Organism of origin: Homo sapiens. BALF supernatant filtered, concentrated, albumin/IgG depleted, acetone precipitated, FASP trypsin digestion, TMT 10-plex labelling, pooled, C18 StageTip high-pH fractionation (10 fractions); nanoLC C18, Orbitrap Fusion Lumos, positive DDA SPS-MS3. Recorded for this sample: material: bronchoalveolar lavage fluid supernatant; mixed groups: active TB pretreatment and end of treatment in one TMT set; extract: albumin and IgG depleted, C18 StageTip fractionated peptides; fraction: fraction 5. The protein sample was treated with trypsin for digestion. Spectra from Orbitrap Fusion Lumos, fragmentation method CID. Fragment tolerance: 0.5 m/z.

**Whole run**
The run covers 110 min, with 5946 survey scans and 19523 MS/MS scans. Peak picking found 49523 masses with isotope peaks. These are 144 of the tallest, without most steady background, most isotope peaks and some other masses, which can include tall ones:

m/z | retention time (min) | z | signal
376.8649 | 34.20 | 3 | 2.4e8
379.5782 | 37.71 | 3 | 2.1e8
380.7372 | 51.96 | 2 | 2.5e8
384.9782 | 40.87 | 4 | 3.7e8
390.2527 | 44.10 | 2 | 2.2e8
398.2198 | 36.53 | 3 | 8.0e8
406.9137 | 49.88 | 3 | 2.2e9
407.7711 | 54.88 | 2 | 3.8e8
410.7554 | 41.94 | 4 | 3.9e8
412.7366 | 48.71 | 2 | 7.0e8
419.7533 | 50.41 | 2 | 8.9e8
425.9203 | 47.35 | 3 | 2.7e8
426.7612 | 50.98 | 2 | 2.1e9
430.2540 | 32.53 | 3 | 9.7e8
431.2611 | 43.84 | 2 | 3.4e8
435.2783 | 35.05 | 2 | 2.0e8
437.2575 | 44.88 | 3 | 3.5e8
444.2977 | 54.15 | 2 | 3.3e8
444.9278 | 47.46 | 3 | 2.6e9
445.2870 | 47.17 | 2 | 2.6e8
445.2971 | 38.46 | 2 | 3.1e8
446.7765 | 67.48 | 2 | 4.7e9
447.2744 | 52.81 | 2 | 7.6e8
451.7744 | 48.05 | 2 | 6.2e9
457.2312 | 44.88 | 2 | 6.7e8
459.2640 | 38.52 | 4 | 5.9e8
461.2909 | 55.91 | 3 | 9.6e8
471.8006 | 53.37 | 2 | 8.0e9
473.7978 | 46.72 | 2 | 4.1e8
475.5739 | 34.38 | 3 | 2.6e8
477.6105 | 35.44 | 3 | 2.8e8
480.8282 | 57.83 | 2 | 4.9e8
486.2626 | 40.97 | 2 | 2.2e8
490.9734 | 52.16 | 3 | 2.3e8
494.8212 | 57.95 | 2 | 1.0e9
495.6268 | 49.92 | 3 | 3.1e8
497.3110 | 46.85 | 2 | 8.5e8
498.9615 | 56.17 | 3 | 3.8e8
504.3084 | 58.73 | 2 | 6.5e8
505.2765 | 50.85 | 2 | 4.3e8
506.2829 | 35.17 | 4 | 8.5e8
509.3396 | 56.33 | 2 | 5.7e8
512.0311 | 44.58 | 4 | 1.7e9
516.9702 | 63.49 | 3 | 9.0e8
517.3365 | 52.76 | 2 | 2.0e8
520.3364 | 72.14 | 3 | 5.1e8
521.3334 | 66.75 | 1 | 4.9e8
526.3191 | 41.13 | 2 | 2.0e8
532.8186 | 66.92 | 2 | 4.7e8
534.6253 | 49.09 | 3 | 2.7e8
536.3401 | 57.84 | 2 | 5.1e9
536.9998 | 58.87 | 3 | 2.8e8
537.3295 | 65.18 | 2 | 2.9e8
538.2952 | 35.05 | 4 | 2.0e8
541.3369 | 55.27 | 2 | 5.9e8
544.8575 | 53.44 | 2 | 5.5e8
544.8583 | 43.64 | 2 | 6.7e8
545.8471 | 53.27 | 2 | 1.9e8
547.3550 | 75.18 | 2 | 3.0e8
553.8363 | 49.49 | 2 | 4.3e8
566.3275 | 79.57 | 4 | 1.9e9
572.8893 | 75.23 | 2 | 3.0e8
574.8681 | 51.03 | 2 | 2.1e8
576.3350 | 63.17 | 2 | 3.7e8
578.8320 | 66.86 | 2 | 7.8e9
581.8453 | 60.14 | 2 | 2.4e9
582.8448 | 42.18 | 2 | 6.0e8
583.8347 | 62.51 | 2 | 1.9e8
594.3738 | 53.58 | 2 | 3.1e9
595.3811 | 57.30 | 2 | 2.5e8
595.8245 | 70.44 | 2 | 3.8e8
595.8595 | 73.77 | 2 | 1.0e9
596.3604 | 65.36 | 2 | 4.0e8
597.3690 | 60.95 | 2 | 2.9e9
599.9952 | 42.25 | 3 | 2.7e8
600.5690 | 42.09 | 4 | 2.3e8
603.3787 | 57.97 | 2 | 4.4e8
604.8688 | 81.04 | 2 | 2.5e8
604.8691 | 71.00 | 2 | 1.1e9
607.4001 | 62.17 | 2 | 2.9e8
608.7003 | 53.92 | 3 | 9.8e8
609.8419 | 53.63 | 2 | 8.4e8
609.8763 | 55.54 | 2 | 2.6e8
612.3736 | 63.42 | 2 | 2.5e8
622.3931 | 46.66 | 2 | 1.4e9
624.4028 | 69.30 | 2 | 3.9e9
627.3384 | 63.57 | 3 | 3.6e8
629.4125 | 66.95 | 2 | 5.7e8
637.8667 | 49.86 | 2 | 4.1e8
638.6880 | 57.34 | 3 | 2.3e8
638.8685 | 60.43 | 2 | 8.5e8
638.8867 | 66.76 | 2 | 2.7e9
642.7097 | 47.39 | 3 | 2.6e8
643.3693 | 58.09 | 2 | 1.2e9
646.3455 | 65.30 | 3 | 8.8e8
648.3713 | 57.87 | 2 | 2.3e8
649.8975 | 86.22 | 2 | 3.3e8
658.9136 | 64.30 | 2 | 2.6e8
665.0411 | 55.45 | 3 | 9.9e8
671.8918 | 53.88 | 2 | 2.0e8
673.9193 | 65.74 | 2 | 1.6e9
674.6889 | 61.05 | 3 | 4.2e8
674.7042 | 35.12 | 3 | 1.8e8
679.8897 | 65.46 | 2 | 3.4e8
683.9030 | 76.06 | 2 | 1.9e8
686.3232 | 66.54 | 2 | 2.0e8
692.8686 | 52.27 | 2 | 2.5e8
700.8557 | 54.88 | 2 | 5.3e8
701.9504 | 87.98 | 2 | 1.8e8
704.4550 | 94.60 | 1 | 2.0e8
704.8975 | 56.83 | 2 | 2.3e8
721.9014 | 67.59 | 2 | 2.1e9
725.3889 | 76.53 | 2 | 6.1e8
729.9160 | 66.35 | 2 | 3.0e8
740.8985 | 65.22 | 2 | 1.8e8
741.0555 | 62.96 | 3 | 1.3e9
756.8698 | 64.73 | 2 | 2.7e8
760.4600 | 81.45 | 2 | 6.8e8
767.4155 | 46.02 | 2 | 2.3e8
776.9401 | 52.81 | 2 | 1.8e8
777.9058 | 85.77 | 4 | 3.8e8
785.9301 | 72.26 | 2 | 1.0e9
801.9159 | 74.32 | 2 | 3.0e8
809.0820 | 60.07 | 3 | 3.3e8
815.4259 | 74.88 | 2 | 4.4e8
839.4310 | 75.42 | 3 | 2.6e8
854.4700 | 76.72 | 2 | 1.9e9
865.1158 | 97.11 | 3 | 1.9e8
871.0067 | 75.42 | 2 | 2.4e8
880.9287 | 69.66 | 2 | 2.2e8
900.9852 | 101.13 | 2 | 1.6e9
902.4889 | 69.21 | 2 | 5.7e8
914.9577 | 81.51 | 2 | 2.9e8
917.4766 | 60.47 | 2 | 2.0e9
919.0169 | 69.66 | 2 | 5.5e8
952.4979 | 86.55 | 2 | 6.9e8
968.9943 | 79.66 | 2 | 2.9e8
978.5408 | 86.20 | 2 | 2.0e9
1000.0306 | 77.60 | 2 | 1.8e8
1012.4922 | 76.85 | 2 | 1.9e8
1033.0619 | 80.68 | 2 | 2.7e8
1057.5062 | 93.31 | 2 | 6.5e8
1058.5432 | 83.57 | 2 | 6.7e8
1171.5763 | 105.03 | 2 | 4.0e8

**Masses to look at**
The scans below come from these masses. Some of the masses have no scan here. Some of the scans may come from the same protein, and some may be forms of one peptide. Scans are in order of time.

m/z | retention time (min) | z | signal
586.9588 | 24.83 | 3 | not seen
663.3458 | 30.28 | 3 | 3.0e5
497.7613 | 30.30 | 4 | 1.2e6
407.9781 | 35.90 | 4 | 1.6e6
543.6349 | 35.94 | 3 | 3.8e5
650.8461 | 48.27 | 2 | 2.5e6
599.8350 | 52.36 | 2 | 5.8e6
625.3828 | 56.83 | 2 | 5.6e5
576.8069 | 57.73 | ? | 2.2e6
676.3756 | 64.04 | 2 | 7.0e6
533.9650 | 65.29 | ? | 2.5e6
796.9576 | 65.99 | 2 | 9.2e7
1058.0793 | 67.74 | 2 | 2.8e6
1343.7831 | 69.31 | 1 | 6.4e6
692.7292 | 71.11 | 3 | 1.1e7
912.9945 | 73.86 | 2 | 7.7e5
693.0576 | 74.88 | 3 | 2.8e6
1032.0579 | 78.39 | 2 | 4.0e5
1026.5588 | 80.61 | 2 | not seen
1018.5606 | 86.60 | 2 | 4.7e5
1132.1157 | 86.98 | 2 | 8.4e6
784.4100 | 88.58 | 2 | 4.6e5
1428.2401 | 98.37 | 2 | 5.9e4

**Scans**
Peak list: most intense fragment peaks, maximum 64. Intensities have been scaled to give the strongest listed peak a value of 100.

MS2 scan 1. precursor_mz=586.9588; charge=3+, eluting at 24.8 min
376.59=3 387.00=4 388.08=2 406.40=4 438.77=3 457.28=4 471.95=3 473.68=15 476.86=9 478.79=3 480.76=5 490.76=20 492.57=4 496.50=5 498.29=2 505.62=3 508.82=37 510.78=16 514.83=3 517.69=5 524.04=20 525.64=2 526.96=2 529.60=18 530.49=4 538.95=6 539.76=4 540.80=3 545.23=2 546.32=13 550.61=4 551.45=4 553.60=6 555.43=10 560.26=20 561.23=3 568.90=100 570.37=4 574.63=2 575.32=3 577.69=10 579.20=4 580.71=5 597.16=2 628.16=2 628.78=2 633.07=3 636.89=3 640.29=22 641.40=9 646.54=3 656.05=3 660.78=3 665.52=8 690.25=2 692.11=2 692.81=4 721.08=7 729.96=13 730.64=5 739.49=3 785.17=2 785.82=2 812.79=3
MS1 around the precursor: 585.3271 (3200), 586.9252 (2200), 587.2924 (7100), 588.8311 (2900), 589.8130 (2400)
Proposed peptide: TAQEGDHGSHVYTK(tmt)
Confidence in the match: near certain, 99%
Next best: none close
Fragment assignments: y3 +YTK(tmt) = 640.29; y11²⁺ = 729.96; y12³⁺ +Q = 529.60; b11²⁺ = 560.26; b10²⁺ or y7²⁺ = 510.78; y3 isotope = 641.40

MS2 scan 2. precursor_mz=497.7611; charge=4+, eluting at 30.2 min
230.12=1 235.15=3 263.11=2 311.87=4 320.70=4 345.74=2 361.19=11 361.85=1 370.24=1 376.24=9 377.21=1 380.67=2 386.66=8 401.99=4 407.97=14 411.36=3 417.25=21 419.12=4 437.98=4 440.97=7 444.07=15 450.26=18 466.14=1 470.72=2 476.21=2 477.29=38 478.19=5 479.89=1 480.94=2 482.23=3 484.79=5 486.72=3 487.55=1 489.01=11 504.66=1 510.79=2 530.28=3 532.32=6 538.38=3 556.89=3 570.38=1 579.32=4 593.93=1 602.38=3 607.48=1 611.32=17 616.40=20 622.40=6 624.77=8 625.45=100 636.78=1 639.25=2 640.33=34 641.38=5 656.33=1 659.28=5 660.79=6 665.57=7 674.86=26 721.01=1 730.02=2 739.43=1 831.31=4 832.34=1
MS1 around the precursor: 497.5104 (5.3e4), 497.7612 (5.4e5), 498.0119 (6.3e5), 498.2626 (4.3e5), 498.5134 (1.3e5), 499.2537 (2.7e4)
Proposed peptide: (tmt)-TAQEGDHGSHVYTK(tmt)
Confidence in the match: near certain, 99%
Next best: none close
Fragment assignments: y1 +K(tmt) = 376.24; y2 +T = 477.29; y3 +Y = 640.33; y3²⁺ = 320.70; y6²⁺ +SHV = 482.23; y8²⁺ +HG = 579.32; y10³⁺ +GD = 444.07; b3 +(tmt)-TAQ = 530.28; b4 +E = 659.28; b6 +GD = 831.31; b7²⁺ +H = 484.79; b9²⁺ +GS = 556.89; b10²⁺ +H = 625.45; b10³⁺ = 417.25; b11²⁺ +V = 674.86; b11³⁺ = 450.26; y3-H2O = 622.40; b10-H2O²⁺ = 616.40; y1 isotope = 377.21; y2 isotope = 478.19; b6 isotope = 832.34

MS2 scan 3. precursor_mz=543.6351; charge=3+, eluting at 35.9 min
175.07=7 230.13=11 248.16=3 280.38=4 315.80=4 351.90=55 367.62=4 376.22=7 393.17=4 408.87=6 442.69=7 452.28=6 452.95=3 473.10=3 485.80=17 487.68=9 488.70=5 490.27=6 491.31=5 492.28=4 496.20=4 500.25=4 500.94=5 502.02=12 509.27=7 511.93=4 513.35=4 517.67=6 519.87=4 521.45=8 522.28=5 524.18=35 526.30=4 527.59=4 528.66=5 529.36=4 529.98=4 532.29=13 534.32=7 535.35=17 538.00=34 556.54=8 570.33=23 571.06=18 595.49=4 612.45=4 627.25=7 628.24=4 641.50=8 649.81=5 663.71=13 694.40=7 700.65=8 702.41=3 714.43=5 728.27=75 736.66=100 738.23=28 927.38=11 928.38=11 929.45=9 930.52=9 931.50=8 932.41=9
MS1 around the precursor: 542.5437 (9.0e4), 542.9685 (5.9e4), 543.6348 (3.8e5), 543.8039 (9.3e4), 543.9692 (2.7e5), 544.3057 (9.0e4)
Proposed peptide: (tmt)-K(tmt)DNSVHWER
Confidence in the match: near certain, 99%
Next best: none close
Fragment assignments: y1 +R = 175.07; y3 +WE = 490.27; y4 +H = 627.25; y7 +NSV = 927.38; b2 +(tmt)-K(tmt)D = 702.41; b2²⁺ = 351.90; b4²⁺ +NS = 452.28; b5²⁺ +V = 502.02; b6²⁺ +H = 570.33; b7²⁺ +W = 663.71; b8²⁺ +E = 728.27; b8³⁺ = 485.80; precursor-H2O³⁺ = 538.00

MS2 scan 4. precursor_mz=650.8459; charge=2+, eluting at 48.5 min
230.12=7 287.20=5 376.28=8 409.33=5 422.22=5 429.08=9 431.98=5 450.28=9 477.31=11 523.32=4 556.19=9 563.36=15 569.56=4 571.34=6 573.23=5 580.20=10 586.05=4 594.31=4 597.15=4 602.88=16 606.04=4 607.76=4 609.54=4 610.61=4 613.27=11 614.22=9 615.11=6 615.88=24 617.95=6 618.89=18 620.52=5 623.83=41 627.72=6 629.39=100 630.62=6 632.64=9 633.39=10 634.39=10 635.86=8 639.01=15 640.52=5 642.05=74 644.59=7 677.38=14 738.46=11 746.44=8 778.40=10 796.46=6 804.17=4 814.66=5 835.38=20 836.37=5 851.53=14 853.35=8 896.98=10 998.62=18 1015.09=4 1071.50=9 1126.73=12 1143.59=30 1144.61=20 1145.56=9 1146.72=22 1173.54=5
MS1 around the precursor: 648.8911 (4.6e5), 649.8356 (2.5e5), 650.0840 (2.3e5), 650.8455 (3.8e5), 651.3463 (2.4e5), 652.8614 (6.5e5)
Proposed peptide: (tmt)-GYLNTGYQR
Confidence in the match: near certain, 99%
Next best: none close
Fragment assignments: y4 = 523.32; y6 +NT = 738.46; y7 +L = 851.53; b1 +(tmt)-G = 287.20; b2 +Y = 450.28; b3 +L = 563.36; b4 +N = 677.38; b5 +T = 778.40; b6 +G = 835.38; b7 +Y = 998.62; b8 +Q = 1126.73; a2 = 422.22; precursor-H2O²⁺ = 642.05; b6 isotope = 836.37

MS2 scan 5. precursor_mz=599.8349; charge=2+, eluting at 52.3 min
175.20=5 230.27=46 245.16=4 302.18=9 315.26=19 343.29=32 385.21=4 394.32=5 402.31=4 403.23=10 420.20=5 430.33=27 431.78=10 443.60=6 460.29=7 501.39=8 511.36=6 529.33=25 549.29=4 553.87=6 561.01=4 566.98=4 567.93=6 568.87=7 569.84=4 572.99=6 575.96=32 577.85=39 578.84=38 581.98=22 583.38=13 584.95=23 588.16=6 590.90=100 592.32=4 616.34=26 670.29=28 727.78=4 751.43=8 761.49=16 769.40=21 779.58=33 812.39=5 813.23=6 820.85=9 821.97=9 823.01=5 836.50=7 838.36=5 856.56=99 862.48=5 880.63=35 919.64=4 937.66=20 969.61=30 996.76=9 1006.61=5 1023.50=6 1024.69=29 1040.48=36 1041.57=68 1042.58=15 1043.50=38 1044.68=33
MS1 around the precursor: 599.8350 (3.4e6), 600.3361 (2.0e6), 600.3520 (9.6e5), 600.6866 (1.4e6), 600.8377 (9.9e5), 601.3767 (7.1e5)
Proposed peptide: (tmt)-LSVSYTGSR
Confidence in the match: near certain, 99%
Next best: none close
Fragment assignments: y1 +R = 175.20; y4 +TGS = 420.20; y5 +Y = 583.38; y6 +S = 670.29; y7 +V = 769.40; y7²⁺ = 385.21; y8 +S = 856.56; b1 +(tmt)-L = 343.29; b2 +S = 430.33; b3 +V = 529.33; b4 +S = 616.34; b5 +Y = 779.58; b6 +T = 880.63; b7 +G = 937.66; b8 +S = 1024.69; y2-NH3 = 245.16; y3-NH3 = 302.18; y4-NH3 = 403.23; y8-H2O = 838.36; b3-H2O = 511.36; b5-H2O = 761.49; b6-H2O = 862.48; b7-H2O = 919.64; b8-H2O = 1006.61; a1 = 315.26; a3 = 501.39; precursor-H2O²⁺ = 590.90

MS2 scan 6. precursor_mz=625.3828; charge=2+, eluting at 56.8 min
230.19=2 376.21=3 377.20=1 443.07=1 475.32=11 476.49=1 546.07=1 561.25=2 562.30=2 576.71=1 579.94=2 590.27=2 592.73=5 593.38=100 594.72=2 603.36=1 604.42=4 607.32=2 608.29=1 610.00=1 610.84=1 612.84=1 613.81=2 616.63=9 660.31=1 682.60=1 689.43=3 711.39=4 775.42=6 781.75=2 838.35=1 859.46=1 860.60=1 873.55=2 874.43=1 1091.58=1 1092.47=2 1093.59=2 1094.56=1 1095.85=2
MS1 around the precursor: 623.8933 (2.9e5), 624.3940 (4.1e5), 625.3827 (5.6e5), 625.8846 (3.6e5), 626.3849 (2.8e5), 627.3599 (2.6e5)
Proposed peptide: (tmt)-M(ox)AIVDVK(tmt)
Confidence in the match: near certain, 99%
Next best: none close
Fragment assignments: y1 +K(tmt) = 376.21; y2 +V = 475.32; y4 +VD = 689.43; b5 = 775.42; precursor-H2O²⁺ = 616.63; y2 isotope = 476.49

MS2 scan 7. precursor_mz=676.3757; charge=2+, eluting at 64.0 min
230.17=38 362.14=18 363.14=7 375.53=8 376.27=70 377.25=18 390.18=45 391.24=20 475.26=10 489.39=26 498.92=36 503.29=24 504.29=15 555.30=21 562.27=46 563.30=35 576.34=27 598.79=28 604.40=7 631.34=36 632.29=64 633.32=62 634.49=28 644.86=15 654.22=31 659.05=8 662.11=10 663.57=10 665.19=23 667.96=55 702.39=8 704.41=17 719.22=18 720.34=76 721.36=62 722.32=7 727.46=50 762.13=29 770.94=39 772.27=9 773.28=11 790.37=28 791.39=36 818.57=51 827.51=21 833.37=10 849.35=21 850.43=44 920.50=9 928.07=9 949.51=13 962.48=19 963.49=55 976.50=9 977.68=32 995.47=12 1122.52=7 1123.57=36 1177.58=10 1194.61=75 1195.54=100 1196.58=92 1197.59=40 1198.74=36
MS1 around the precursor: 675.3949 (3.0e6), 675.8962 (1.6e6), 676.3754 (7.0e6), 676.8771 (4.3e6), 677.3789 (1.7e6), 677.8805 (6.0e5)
Proposed peptide: (tmt)-C(cam)LESAWK(tmt)
Confidence in the match: near certain, 99%
Next best: none close
Fragment assignments: y1 +K(tmt) = 376.27; y2 +W = 562.27; y4 +SA = 720.34; y5 +E = 849.35; y6 +L = 962.48; b1 +(tmt)-C(cam) = 390.18; b2 +L = 503.29; b3 +E = 632.29; b4 +S = 719.22; b5 +A = 790.37; b6 +W = 976.50; y4-H2O = 702.39; b5-H2O = 772.27; a1 = 362.14; a2 = 475.26; a3 = 604.40; y1 isotope = 377.25

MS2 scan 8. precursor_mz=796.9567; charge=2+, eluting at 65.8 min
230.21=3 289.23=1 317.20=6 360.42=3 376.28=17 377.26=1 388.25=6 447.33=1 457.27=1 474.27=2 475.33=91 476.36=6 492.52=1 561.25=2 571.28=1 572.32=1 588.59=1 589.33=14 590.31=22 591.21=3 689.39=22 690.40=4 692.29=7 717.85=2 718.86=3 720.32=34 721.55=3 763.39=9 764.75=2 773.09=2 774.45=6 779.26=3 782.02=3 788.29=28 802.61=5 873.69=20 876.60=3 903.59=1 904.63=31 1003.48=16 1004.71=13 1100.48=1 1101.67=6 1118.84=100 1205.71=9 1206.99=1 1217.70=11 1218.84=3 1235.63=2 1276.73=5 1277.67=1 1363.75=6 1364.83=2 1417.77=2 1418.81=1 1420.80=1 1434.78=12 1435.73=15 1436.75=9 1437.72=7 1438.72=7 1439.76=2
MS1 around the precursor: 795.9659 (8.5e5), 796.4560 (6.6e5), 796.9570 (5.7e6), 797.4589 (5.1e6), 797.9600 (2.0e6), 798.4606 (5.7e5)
Proposed peptide: (tmt)-SASNMAIVDVK(tmt)
Confidence in the match: near certain, 99%
Next best: none close
Fragment assignments: y1 +K(tmt) = 376.28; y3 +DV = 590.31; y4 +V = 689.39; y5 +I = 802.61; y6 +A = 873.69; y8 +NM = 1118.84; y9 +S = 1205.71; y10 +A = 1276.73; b1 +(tmt)-S = 317.20; b2 +A = 388.25; b4 +SN = 589.33; b5 +M = 720.32; b7 +AI = 904.63; b8 +V = 1003.48; b10 +DV = 1217.70; b6-NH3 = 774.45; a2 = 360.42; a3 = 447.33; a5 = 692.29; a6 = 763.39; a7 = 876.60; y2 or b3 = 475.33; precursor-H2O²⁺ = 788.29; y1 isotope = 377.26; y3 isotope = 591.21; y4 isotope = 690.40; b10 isotope = 1218.84; y10 isotope = 1277.67

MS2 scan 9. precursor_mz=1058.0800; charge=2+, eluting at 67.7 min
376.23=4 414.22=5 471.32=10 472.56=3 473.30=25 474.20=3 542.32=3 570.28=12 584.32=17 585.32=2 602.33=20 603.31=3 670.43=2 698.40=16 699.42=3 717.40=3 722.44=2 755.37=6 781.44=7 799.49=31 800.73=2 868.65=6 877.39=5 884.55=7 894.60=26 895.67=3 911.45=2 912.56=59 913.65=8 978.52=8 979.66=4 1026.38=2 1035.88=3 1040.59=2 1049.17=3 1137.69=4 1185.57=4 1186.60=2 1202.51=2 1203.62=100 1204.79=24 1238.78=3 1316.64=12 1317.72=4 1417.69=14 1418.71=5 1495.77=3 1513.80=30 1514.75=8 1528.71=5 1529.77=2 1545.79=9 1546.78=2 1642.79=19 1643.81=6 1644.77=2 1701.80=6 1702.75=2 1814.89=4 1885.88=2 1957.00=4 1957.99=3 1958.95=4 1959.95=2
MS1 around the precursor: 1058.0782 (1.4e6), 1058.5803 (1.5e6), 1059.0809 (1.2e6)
Proposed peptide: (tmt)-ALGVQTLPQTC(cam)DEPK(tmt)
Confidence in the match: near certain, 99%
Next best: none close
Fragment assignments: y1 +K(tmt) = 376.23; y2 +P = 473.30; y3 +E = 602.33; y4 +D = 717.40; y5 +C(cam) = 877.39; y6 +T = 978.52; y8 +PQ = 1203.62; y9 +L = 1316.64; y10 +T = 1417.69; y11 +Q = 1545.79; y13 +GV = 1701.80; y14 +L = 1814.89; b2 +(tmt)-AL = 414.22; b3 +G = 471.32; b4 +V = 570.28; b5 +Q = 698.40; b6 +T = 799.49; b7 +L = 912.56; b9 +PQ = 1137.69; b10 +T = 1238.78; b12 +C(cam)D = 1513.80; b13 +E = 1642.79; y3-H2O = 584.32; y8-H2O = 1185.57; y11-NH3 = 1528.71; b6-H2O = 781.44; b7-H2O = 894.60; b12-H2O = 1495.77; a4 = 542.32; a5 = 670.43; a7 = 884.55; precursor-H2O²⁺ = 1049.17; y2 isotope = 474.20; y3 isotope = 603.31; b7 isotope = 913.65; y6 isotope = 979.66; y8 isotope = 1204.79; y9 isotope = 1317.72; y10 isotope = 1418.71; b12 isotope = 1514.75; y11-NH3 isotope = 1529.77; y11 isotope = 1546.78; b13 isotope = 1643.81; y13 isotope = 1702.75

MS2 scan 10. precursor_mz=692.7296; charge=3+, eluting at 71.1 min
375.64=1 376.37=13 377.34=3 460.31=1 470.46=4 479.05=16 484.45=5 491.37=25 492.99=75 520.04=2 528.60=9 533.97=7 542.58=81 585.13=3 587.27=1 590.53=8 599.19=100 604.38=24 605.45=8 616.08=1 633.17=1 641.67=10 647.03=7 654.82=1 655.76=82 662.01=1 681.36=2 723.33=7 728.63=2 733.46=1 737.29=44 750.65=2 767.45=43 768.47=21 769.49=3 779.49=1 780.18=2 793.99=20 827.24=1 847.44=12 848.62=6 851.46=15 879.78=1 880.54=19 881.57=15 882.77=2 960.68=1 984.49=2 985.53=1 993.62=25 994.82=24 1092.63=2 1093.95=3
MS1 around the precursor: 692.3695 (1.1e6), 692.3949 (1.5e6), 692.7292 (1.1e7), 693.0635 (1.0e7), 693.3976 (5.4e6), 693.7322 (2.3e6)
Proposed peptide: (tmt)-TEVSSNHVLIYLDK(tmt)
Confidence in the match: near certain, 99%
Next best: none close
Fragment assignments: y1 +K(tmt) = 376.37; y2 +D = 491.37; y3 +L = 604.38; y4 +Y = 767.45; y5 +I = 880.54; y6 +L = 993.62; y7 +V = 1092.63; b2 +(tmt)-TE = 460.31; b6 = 847.44; b7 +H = 984.49; b7²⁺ = 492.99; b8²⁺ +V = 542.58; b9²⁺ +L = 599.19; b10²⁺ +I = 655.76; b11²⁺ +Y = 737.29; y1 isotope = 377.34; y3 isotope = 605.45; y4 isotope = 768.47; b6 isotope = 848.62; b7 isotope = 985.53

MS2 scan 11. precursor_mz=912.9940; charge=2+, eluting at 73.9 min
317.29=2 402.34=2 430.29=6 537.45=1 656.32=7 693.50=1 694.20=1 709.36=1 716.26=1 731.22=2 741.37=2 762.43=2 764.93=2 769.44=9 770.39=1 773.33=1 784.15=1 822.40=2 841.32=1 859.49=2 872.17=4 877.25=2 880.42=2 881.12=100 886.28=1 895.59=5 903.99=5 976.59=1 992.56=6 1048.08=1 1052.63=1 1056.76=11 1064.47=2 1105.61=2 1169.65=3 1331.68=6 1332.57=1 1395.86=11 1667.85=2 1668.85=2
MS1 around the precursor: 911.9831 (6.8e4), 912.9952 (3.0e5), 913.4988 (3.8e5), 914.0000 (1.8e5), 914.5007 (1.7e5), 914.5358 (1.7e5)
Proposed peptide: (tmt)-SLPELPGEYSM(ox)K(tmt)
Confidence in the match: likely, 70%
Next best: none close
Fragment assignments: y7 = 1056.76; y8 +L = 1169.65; y10 +PE = 1395.86; b1 +(tmt)-S = 317.29; b2 +L = 430.29; b4 +PE = 656.32; b5 +L = 769.44; b8 +PGE = 1052.63; a7 = 895.59; precursor-H2O²⁺ = 903.99; b5 isotope = 770.39

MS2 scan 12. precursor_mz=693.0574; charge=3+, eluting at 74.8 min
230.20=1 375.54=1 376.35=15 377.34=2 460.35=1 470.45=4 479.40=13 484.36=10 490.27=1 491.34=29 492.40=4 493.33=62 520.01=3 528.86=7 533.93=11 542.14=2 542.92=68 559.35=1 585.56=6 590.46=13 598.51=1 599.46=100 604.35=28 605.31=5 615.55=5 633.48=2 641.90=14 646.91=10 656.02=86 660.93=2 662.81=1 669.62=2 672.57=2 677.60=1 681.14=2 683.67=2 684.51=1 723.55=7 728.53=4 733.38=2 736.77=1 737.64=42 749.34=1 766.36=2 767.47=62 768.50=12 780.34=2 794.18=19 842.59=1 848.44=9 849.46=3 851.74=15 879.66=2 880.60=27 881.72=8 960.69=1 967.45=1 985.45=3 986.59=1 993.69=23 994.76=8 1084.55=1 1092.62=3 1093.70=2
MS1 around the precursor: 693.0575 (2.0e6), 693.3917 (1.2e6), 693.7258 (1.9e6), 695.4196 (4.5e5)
Against scan 10, the neutral mass is about 0.98 Da heavier. Shared peaks include that scan's b11²⁺, y1, y2, y3, y4, y5, y6 and y7.
Proposed peptide: (tmt)-TEVSSN(deam)HVLIYLDK(tmt)
Confidence in the match: very likely, 95%
Next best: none close
Fragment assignments: y1 +K(tmt) = 376.35; y2 +D = 491.34; y3 +L = 604.35; y4 +Y = 767.47; y5 +I = 880.60; y6 +L = 993.69; y7 +V = 1092.62; y8²⁺ +H = 615.55; b6 = 848.44; b7 +H = 985.45; b7²⁺ = 493.33; b8 +V = 1084.55; b8²⁺ = 542.92; b9²⁺ +L = 599.46; b10²⁺ +I = 656.02; b11²⁺ +Y = 737.64; b12²⁺ +L = 794.18; b13²⁺ +D = 851.74; b7-H2O²⁺ = 484.36; b8-H2O²⁺ = 533.93; b9-H2O²⁺ = 590.46; b10-H2O²⁺ = 646.91; b11-H2O²⁺ = 728.53; y1 isotope = 377.34; y2 isotope = 492.40; y3 isotope = 605.31; y4 isotope = 768.50; b6 isotope = 849.46; y5 isotope = 881.72; b7 isotope = 986.59; y6 isotope = 994.76; y7 isotope = 1093.70

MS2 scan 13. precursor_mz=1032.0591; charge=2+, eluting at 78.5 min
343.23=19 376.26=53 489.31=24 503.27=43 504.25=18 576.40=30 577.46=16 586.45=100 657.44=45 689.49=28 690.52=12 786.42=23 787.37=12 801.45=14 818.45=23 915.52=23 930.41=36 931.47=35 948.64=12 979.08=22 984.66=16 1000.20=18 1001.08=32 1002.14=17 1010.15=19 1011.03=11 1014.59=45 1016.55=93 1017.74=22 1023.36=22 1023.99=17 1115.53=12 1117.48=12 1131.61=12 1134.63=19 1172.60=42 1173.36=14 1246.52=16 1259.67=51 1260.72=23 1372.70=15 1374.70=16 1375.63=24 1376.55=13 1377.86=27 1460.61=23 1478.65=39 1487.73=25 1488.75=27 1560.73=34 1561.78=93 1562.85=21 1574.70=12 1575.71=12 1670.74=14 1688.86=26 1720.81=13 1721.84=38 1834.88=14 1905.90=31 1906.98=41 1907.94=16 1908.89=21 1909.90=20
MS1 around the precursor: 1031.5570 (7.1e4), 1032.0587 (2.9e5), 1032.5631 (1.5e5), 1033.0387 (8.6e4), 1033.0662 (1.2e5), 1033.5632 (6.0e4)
Proposed peptide: (tmt)-LC(cam)PSGGEVSEELSLK(tmt)
Confidence in the match: near certain, 99%
Next best: none close
Fragment assignments: y1 +K(tmt) = 376.26; y2 +L = 489.31; y3 +S = 576.40; y4 +L = 689.49; y5 +E = 818.45; y13 = 1560.73; y14 +C(cam) = 1720.81; b1 +(tmt)-L = 343.23; b2 +C(cam) = 503.27; b6 = 801.45; b7 +E = 930.41; b11 = 1374.70; b12 +L = 1487.73; b13 +S = 1574.70; precursor-H2O²⁺ = 1023.36; precursor-NH3²⁺ = 1023.99; b2 isotope = 504.25; y4 isotope = 690.52; b12 isotope = 1488.75; b13 isotope = 1575.71

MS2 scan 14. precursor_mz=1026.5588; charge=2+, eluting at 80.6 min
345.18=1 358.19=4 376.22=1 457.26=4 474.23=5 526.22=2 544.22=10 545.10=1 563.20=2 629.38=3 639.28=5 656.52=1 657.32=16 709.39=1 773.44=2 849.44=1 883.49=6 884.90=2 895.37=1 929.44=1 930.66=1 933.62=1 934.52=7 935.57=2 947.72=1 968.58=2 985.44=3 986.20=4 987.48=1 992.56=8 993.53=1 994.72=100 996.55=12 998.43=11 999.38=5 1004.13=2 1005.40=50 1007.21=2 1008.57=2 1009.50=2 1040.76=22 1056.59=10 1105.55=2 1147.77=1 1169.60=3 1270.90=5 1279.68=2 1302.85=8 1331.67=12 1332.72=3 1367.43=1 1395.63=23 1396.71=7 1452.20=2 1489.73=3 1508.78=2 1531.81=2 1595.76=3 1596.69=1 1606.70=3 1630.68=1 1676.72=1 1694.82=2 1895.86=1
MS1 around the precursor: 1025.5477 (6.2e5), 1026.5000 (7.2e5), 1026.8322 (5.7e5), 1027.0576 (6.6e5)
Proposed peptide: (tmt)-QVSLPELPGEYSM(ox)K(tmt)
Confidence in the match: near certain, 98%
Next best: none close
Fragment assignments: y1 +K(tmt) = 376.22; y7 = 1056.59; y8 +L = 1169.60; y10 +PE = 1395.63; y12 +SL = 1595.76; b2 +(tmt)-QV = 457.26; b3 +S = 544.22; b4 +L = 657.32; b6 +PE = 883.49; b7 +L = 996.55; b10 +PGE = 1279.68; b3-H2O = 526.22; b4-H2O = 639.28; a4 = 629.38; b3 isotope = 545.10; y10 isotope = 1396.71; y12 isotope = 1596.69

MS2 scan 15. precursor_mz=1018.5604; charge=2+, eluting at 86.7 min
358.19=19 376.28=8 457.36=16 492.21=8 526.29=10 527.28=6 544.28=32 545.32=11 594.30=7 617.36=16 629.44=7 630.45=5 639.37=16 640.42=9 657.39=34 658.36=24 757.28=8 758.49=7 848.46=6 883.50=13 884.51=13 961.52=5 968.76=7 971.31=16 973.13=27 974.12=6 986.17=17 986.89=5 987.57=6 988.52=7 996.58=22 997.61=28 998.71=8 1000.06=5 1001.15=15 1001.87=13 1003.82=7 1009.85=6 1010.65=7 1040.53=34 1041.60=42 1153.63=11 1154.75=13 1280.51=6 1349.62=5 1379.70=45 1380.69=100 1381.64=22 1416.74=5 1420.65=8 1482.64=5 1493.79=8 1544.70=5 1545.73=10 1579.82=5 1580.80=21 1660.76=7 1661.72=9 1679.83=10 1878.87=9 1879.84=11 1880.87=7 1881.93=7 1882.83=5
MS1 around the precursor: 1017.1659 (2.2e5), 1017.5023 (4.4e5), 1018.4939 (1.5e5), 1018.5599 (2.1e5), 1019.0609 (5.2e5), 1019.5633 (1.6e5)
Relative to scan 14, the neutral mass is about 16.00 Da lighter. Recurring here: scan 14's b2, b3, b4, b6, b7 and y1. Moved by the same mass: that scan's y7 to 1040.53, y8 to 1153.63, y10 to 1379.70, y12 to 1579.82.
Proposed peptide: (tmt)-QVSLPELPGEYSMK(tmt)
Confidence in the match: near certain, 99%
Next best: none close
Fragment assignments: y1 +K(tmt) = 376.28; y3 +SM = 594.30; y4 +Y = 757.28; y7 +PGE = 1040.53; y8 +L = 1153.63; y10 +PE = 1379.70; y12 +SL = 1579.82; b1 +(tmt)-Q = 358.19; b2 +V = 457.36; b3 +S = 544.28; b4 +L = 657.39; b6 +PE = 883.50; b7 +L = 996.58; b13 = 1660.76; b3-H2O = 526.29; b4-H2O = 639.37; a4 = 629.44; b3 isotope = 545.32

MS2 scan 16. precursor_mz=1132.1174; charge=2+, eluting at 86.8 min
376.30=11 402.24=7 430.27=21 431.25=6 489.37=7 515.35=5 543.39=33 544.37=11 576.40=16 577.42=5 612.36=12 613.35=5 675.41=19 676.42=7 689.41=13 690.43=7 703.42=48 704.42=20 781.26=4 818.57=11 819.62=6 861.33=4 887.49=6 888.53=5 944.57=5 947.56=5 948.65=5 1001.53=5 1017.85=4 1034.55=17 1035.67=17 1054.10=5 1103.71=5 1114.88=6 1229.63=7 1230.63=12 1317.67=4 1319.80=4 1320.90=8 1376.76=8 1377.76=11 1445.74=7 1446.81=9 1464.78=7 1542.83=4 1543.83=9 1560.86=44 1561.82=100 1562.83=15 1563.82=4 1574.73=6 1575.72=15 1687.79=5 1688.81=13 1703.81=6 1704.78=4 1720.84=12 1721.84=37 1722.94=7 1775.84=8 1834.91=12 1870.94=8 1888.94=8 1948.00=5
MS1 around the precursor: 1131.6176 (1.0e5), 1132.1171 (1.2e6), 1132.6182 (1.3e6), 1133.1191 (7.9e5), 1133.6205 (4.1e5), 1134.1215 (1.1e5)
Relative to scan 13, this peptide measures about 200.12 Da heavier. Shared peaks include scan 13's y1, y2, y3, y4, y5, y13 and y14. Moved by the same mass: that scan's b1 to 543.39 (b3 here), b2 to 703.42 (b4 here), b6 to 1001.53 (b8 here), b11 to 1574.73 (b13 here), b12 to 1687.79 (b14 here).
Proposed peptide: (tmt)-SLLC(cam)PSGGEVSEELSLK(tmt)
Confidence in the match: near certain, 99%
Next best: none close
Fragment assignments: y1 +K(tmt) = 376.30; y2 +L = 489.37; y3 +S = 576.40; y4 +L = 689.41; y5 +E = 818.57; y6 +E = 947.56; y7 +S = 1034.55; y10 +GEV = 1319.80; y11 +G = 1376.76; y13 +PS = 1560.86; y14 +C(cam) = 1720.84; b2 +(tmt)-SL = 430.27; b3 +L = 543.39; b4 +C(cam) = 703.42; b6 +PS = 887.49; b7 +G = 944.57; b8 +G = 1001.53; b10 +EV = 1229.63; b13 +SEE = 1574.73; b14 +L = 1687.79; y12-NH3 = 1446.81; y13-H2O = 1542.83; y13-NH3 = 1543.83; y14-NH3 = 1703.81; b16-NH3 = 1870.94; a2 = 402.24; a3 = 515.35; a4 = 675.41; b2 isotope = 431.25; b3 isotope = 544.37; y3 isotope = 577.42; y4 isotope = 690.43; b4 isotope = 704.42; y5 isotope = 819.62; y14-NH3 isotope = 1704.78

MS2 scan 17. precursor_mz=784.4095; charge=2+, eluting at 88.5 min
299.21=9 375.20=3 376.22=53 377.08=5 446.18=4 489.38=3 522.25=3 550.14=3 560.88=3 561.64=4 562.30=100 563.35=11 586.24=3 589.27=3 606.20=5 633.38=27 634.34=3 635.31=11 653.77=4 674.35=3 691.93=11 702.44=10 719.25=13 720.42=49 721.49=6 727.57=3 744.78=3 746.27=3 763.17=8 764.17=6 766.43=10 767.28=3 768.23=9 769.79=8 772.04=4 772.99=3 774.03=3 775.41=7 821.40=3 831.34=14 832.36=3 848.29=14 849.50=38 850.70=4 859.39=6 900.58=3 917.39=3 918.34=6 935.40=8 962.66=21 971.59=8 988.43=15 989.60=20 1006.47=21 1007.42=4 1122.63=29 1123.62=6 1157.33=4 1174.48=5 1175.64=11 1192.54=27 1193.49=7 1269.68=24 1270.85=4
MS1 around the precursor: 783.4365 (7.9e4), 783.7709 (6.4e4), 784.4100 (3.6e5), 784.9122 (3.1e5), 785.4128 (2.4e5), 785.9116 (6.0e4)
Relative to scan 7, the neutral mass is about 216.07 Da heavier. Shared peaks include scan 7's y1, y2, y4, y5 and y6. Shifted by that mass: scan 7's b1 to 606.20 (b5 here), b2 to 719.25 (b6 here), b3 to 848.29 (b7 here), b4 to 935.40 (b8 here), b5 to 1006.47 (b9 here).
Proposed peptide: NALFC(cam)LESAWK(tmt)
Confidence in the match: near certain, 99%
Next best: none close
Fragment assignments: y1 +K(tmt) = 376.22; y2 +W = 562.30; y3 +A = 633.38; y4 +S = 720.42; y5 +E = 849.50; y6 +L = 962.66; y7 +C(cam) = 1122.63; y8 +F = 1269.68; y8²⁺ = 635.31; y9²⁺ +L = 691.93; y10²⁺ +A = 727.57; b3 +NAL = 299.21; b4 +F = 446.18; b5 +C(cam) = 606.20; b6 +L = 719.25; b7 +E = 848.29; b8 +S = 935.40; b9 +A = 1006.47; b10 +W = 1192.54; y4-H2O = 702.44; b5-NH3 = 589.27; b7-NH3 = 831.34; b8-H2O = 917.39; b8-NH3 = 918.34; b9-H2O = 988.43; b10-H2O = 1174.48; precursor-H2O²⁺ = 775.41; y1 isotope = 377.08; y2 isotope = 563.35; y3 isotope = 634.34; y4 isotope = 721.49; y5 isotope = 850.70; b9 isotope = 1007.42; y7 isotope = 1123.62; b10 isotope = 1193.49; y8 isotope = 1270.85

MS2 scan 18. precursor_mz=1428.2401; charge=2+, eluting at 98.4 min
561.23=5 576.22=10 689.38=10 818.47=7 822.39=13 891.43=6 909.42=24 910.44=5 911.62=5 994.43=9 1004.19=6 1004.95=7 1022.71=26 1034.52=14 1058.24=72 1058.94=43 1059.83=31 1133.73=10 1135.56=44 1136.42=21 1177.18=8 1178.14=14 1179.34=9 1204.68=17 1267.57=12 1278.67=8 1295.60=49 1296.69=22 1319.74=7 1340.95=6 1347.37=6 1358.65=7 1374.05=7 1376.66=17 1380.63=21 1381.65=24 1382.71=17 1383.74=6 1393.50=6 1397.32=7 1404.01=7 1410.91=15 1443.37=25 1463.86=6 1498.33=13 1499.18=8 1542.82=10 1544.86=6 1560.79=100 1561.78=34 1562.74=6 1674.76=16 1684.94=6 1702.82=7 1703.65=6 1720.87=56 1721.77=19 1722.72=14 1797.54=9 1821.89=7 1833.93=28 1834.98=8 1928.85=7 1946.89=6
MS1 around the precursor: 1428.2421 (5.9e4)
Compared with scan 16, the neutral mass is about 592.25 Da heavier. Shared peaks include that scan's y3, y4, y5, y7, y10, y11, y13 and y14. Shifted by that mass: scan 16's b3 to 1135.56 (b8 here), b4 to 1295.60 (b9 here), b10 to 1821.89 (b15 here).
Proposed peptide: (tmt)-ETTFNSLLC(cam)PSGGEVSEELSLK(tmt)
Confidence in the match: near certain, 99%
Next best: none close
Fragment assignments: y3 +SLK(tmt) = 576.22; y4 +L = 689.38; y5 +E = 818.47; y7 +SE = 1034.52; y8 +V = 1133.73; y10 +GE = 1319.74; y11 +G = 1376.66; y12 +S = 1463.86; y13 +P = 1560.79; y14 +C(cam) = 1720.87; y15 +L = 1833.93; y16 +L = 1946.89; b3 +(tmt)-ETT = 561.23; b5 +FN = 822.39; b6 +S = 909.42; b8 +LL = 1135.56; b9 +C(cam) = 1295.60; b15 = 1821.89; y11-H2O = 1358.65; y13-H2O = 1542.82; y14-H2O = 1702.82; y16-H2O = 1928.85; b6-H2O = 891.43; b9-NH3 = 1278.67; a7 = 994.43; a9 = 1267.57; b6 isotope = 910.44; b8 isotope = 1136.42; b9 isotope = 1296.69; y13 isotope = 1561.78; y14-H2O isotope = 1703.65; y14 isotope = 1721.77; y15 isotope = 1834.98

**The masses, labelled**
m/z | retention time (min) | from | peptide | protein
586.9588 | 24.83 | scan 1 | TAQEGDHGSHVYTK(tmt) | A2M
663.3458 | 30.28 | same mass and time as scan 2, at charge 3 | (tmt)-TAQEGDHGSHVYTK(tmt) | A2M
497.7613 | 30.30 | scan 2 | (tmt)-TAQEGDHGSHVYTK(tmt) | A2M
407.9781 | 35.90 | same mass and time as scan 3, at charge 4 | (tmt)-K(tmt)DNSVHWER | A2M
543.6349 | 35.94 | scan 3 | (tmt)-K(tmt)DNSVHWER | A2M
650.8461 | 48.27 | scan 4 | (tmt)-GYLNTGYQR | A2M
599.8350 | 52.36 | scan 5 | (tmt)-LSVSYTGSR | A2M
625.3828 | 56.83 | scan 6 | (tmt)-M(ox)AIVDVK(tmt) | A2M
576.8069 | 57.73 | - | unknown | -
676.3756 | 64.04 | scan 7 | (tmt)-C(cam)LESAWK(tmt) | A2M
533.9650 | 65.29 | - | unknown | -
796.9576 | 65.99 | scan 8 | (tmt)-SASNMAIVDVK(tmt) | A2M
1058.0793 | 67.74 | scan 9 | (tmt)-ALGVQTLPQTC(cam)DEPK(tmt) | A2M
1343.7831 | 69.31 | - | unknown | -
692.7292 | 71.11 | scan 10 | (tmt)-TEVSSNHVLIYLDK(tmt) | A2M
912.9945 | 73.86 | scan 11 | (tmt)-SLPELPGEYSM(ox)K(tmt) (uncertain) | A2M, if the peptide is right
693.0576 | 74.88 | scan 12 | (tmt)-TEVSSN(deam)HVLIYLDK(tmt) | A2M
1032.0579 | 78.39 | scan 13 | (tmt)-LC(cam)PSGGEVSEELSLK(tmt) | A2M
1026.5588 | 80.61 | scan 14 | (tmt)-QVSLPELPGEYSM(ox)K(tmt) | A2M
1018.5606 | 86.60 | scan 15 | (tmt)-QVSLPELPGEYSMK(tmt) | A2M
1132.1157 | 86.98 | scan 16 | (tmt)-SLLC(cam)PSGGEVSEELSLK(tmt) | A2M
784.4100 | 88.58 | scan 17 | NALFC(cam)LESAWK(tmt) | A2M
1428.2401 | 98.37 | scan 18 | (tmt)-ETTFNSLLC(cam)PSGGEVSEELSLK(tmt) | A2M

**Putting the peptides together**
- Scans 1, 2, 3, 4, 5, 6, 7, 8, 9, 10, 12, 13, 14, 15, 16, 17 and 18: 14 peptides of Alpha-2-macroglobulin (A2M, P01023). These scans cover residues 913-934, 1006-1014, 1123-1147, 1177-1185, 1302-1315, 1342-1356, 1365-1384 and 1408-1421 of its 1474 residues. Scan 11 may belong here too.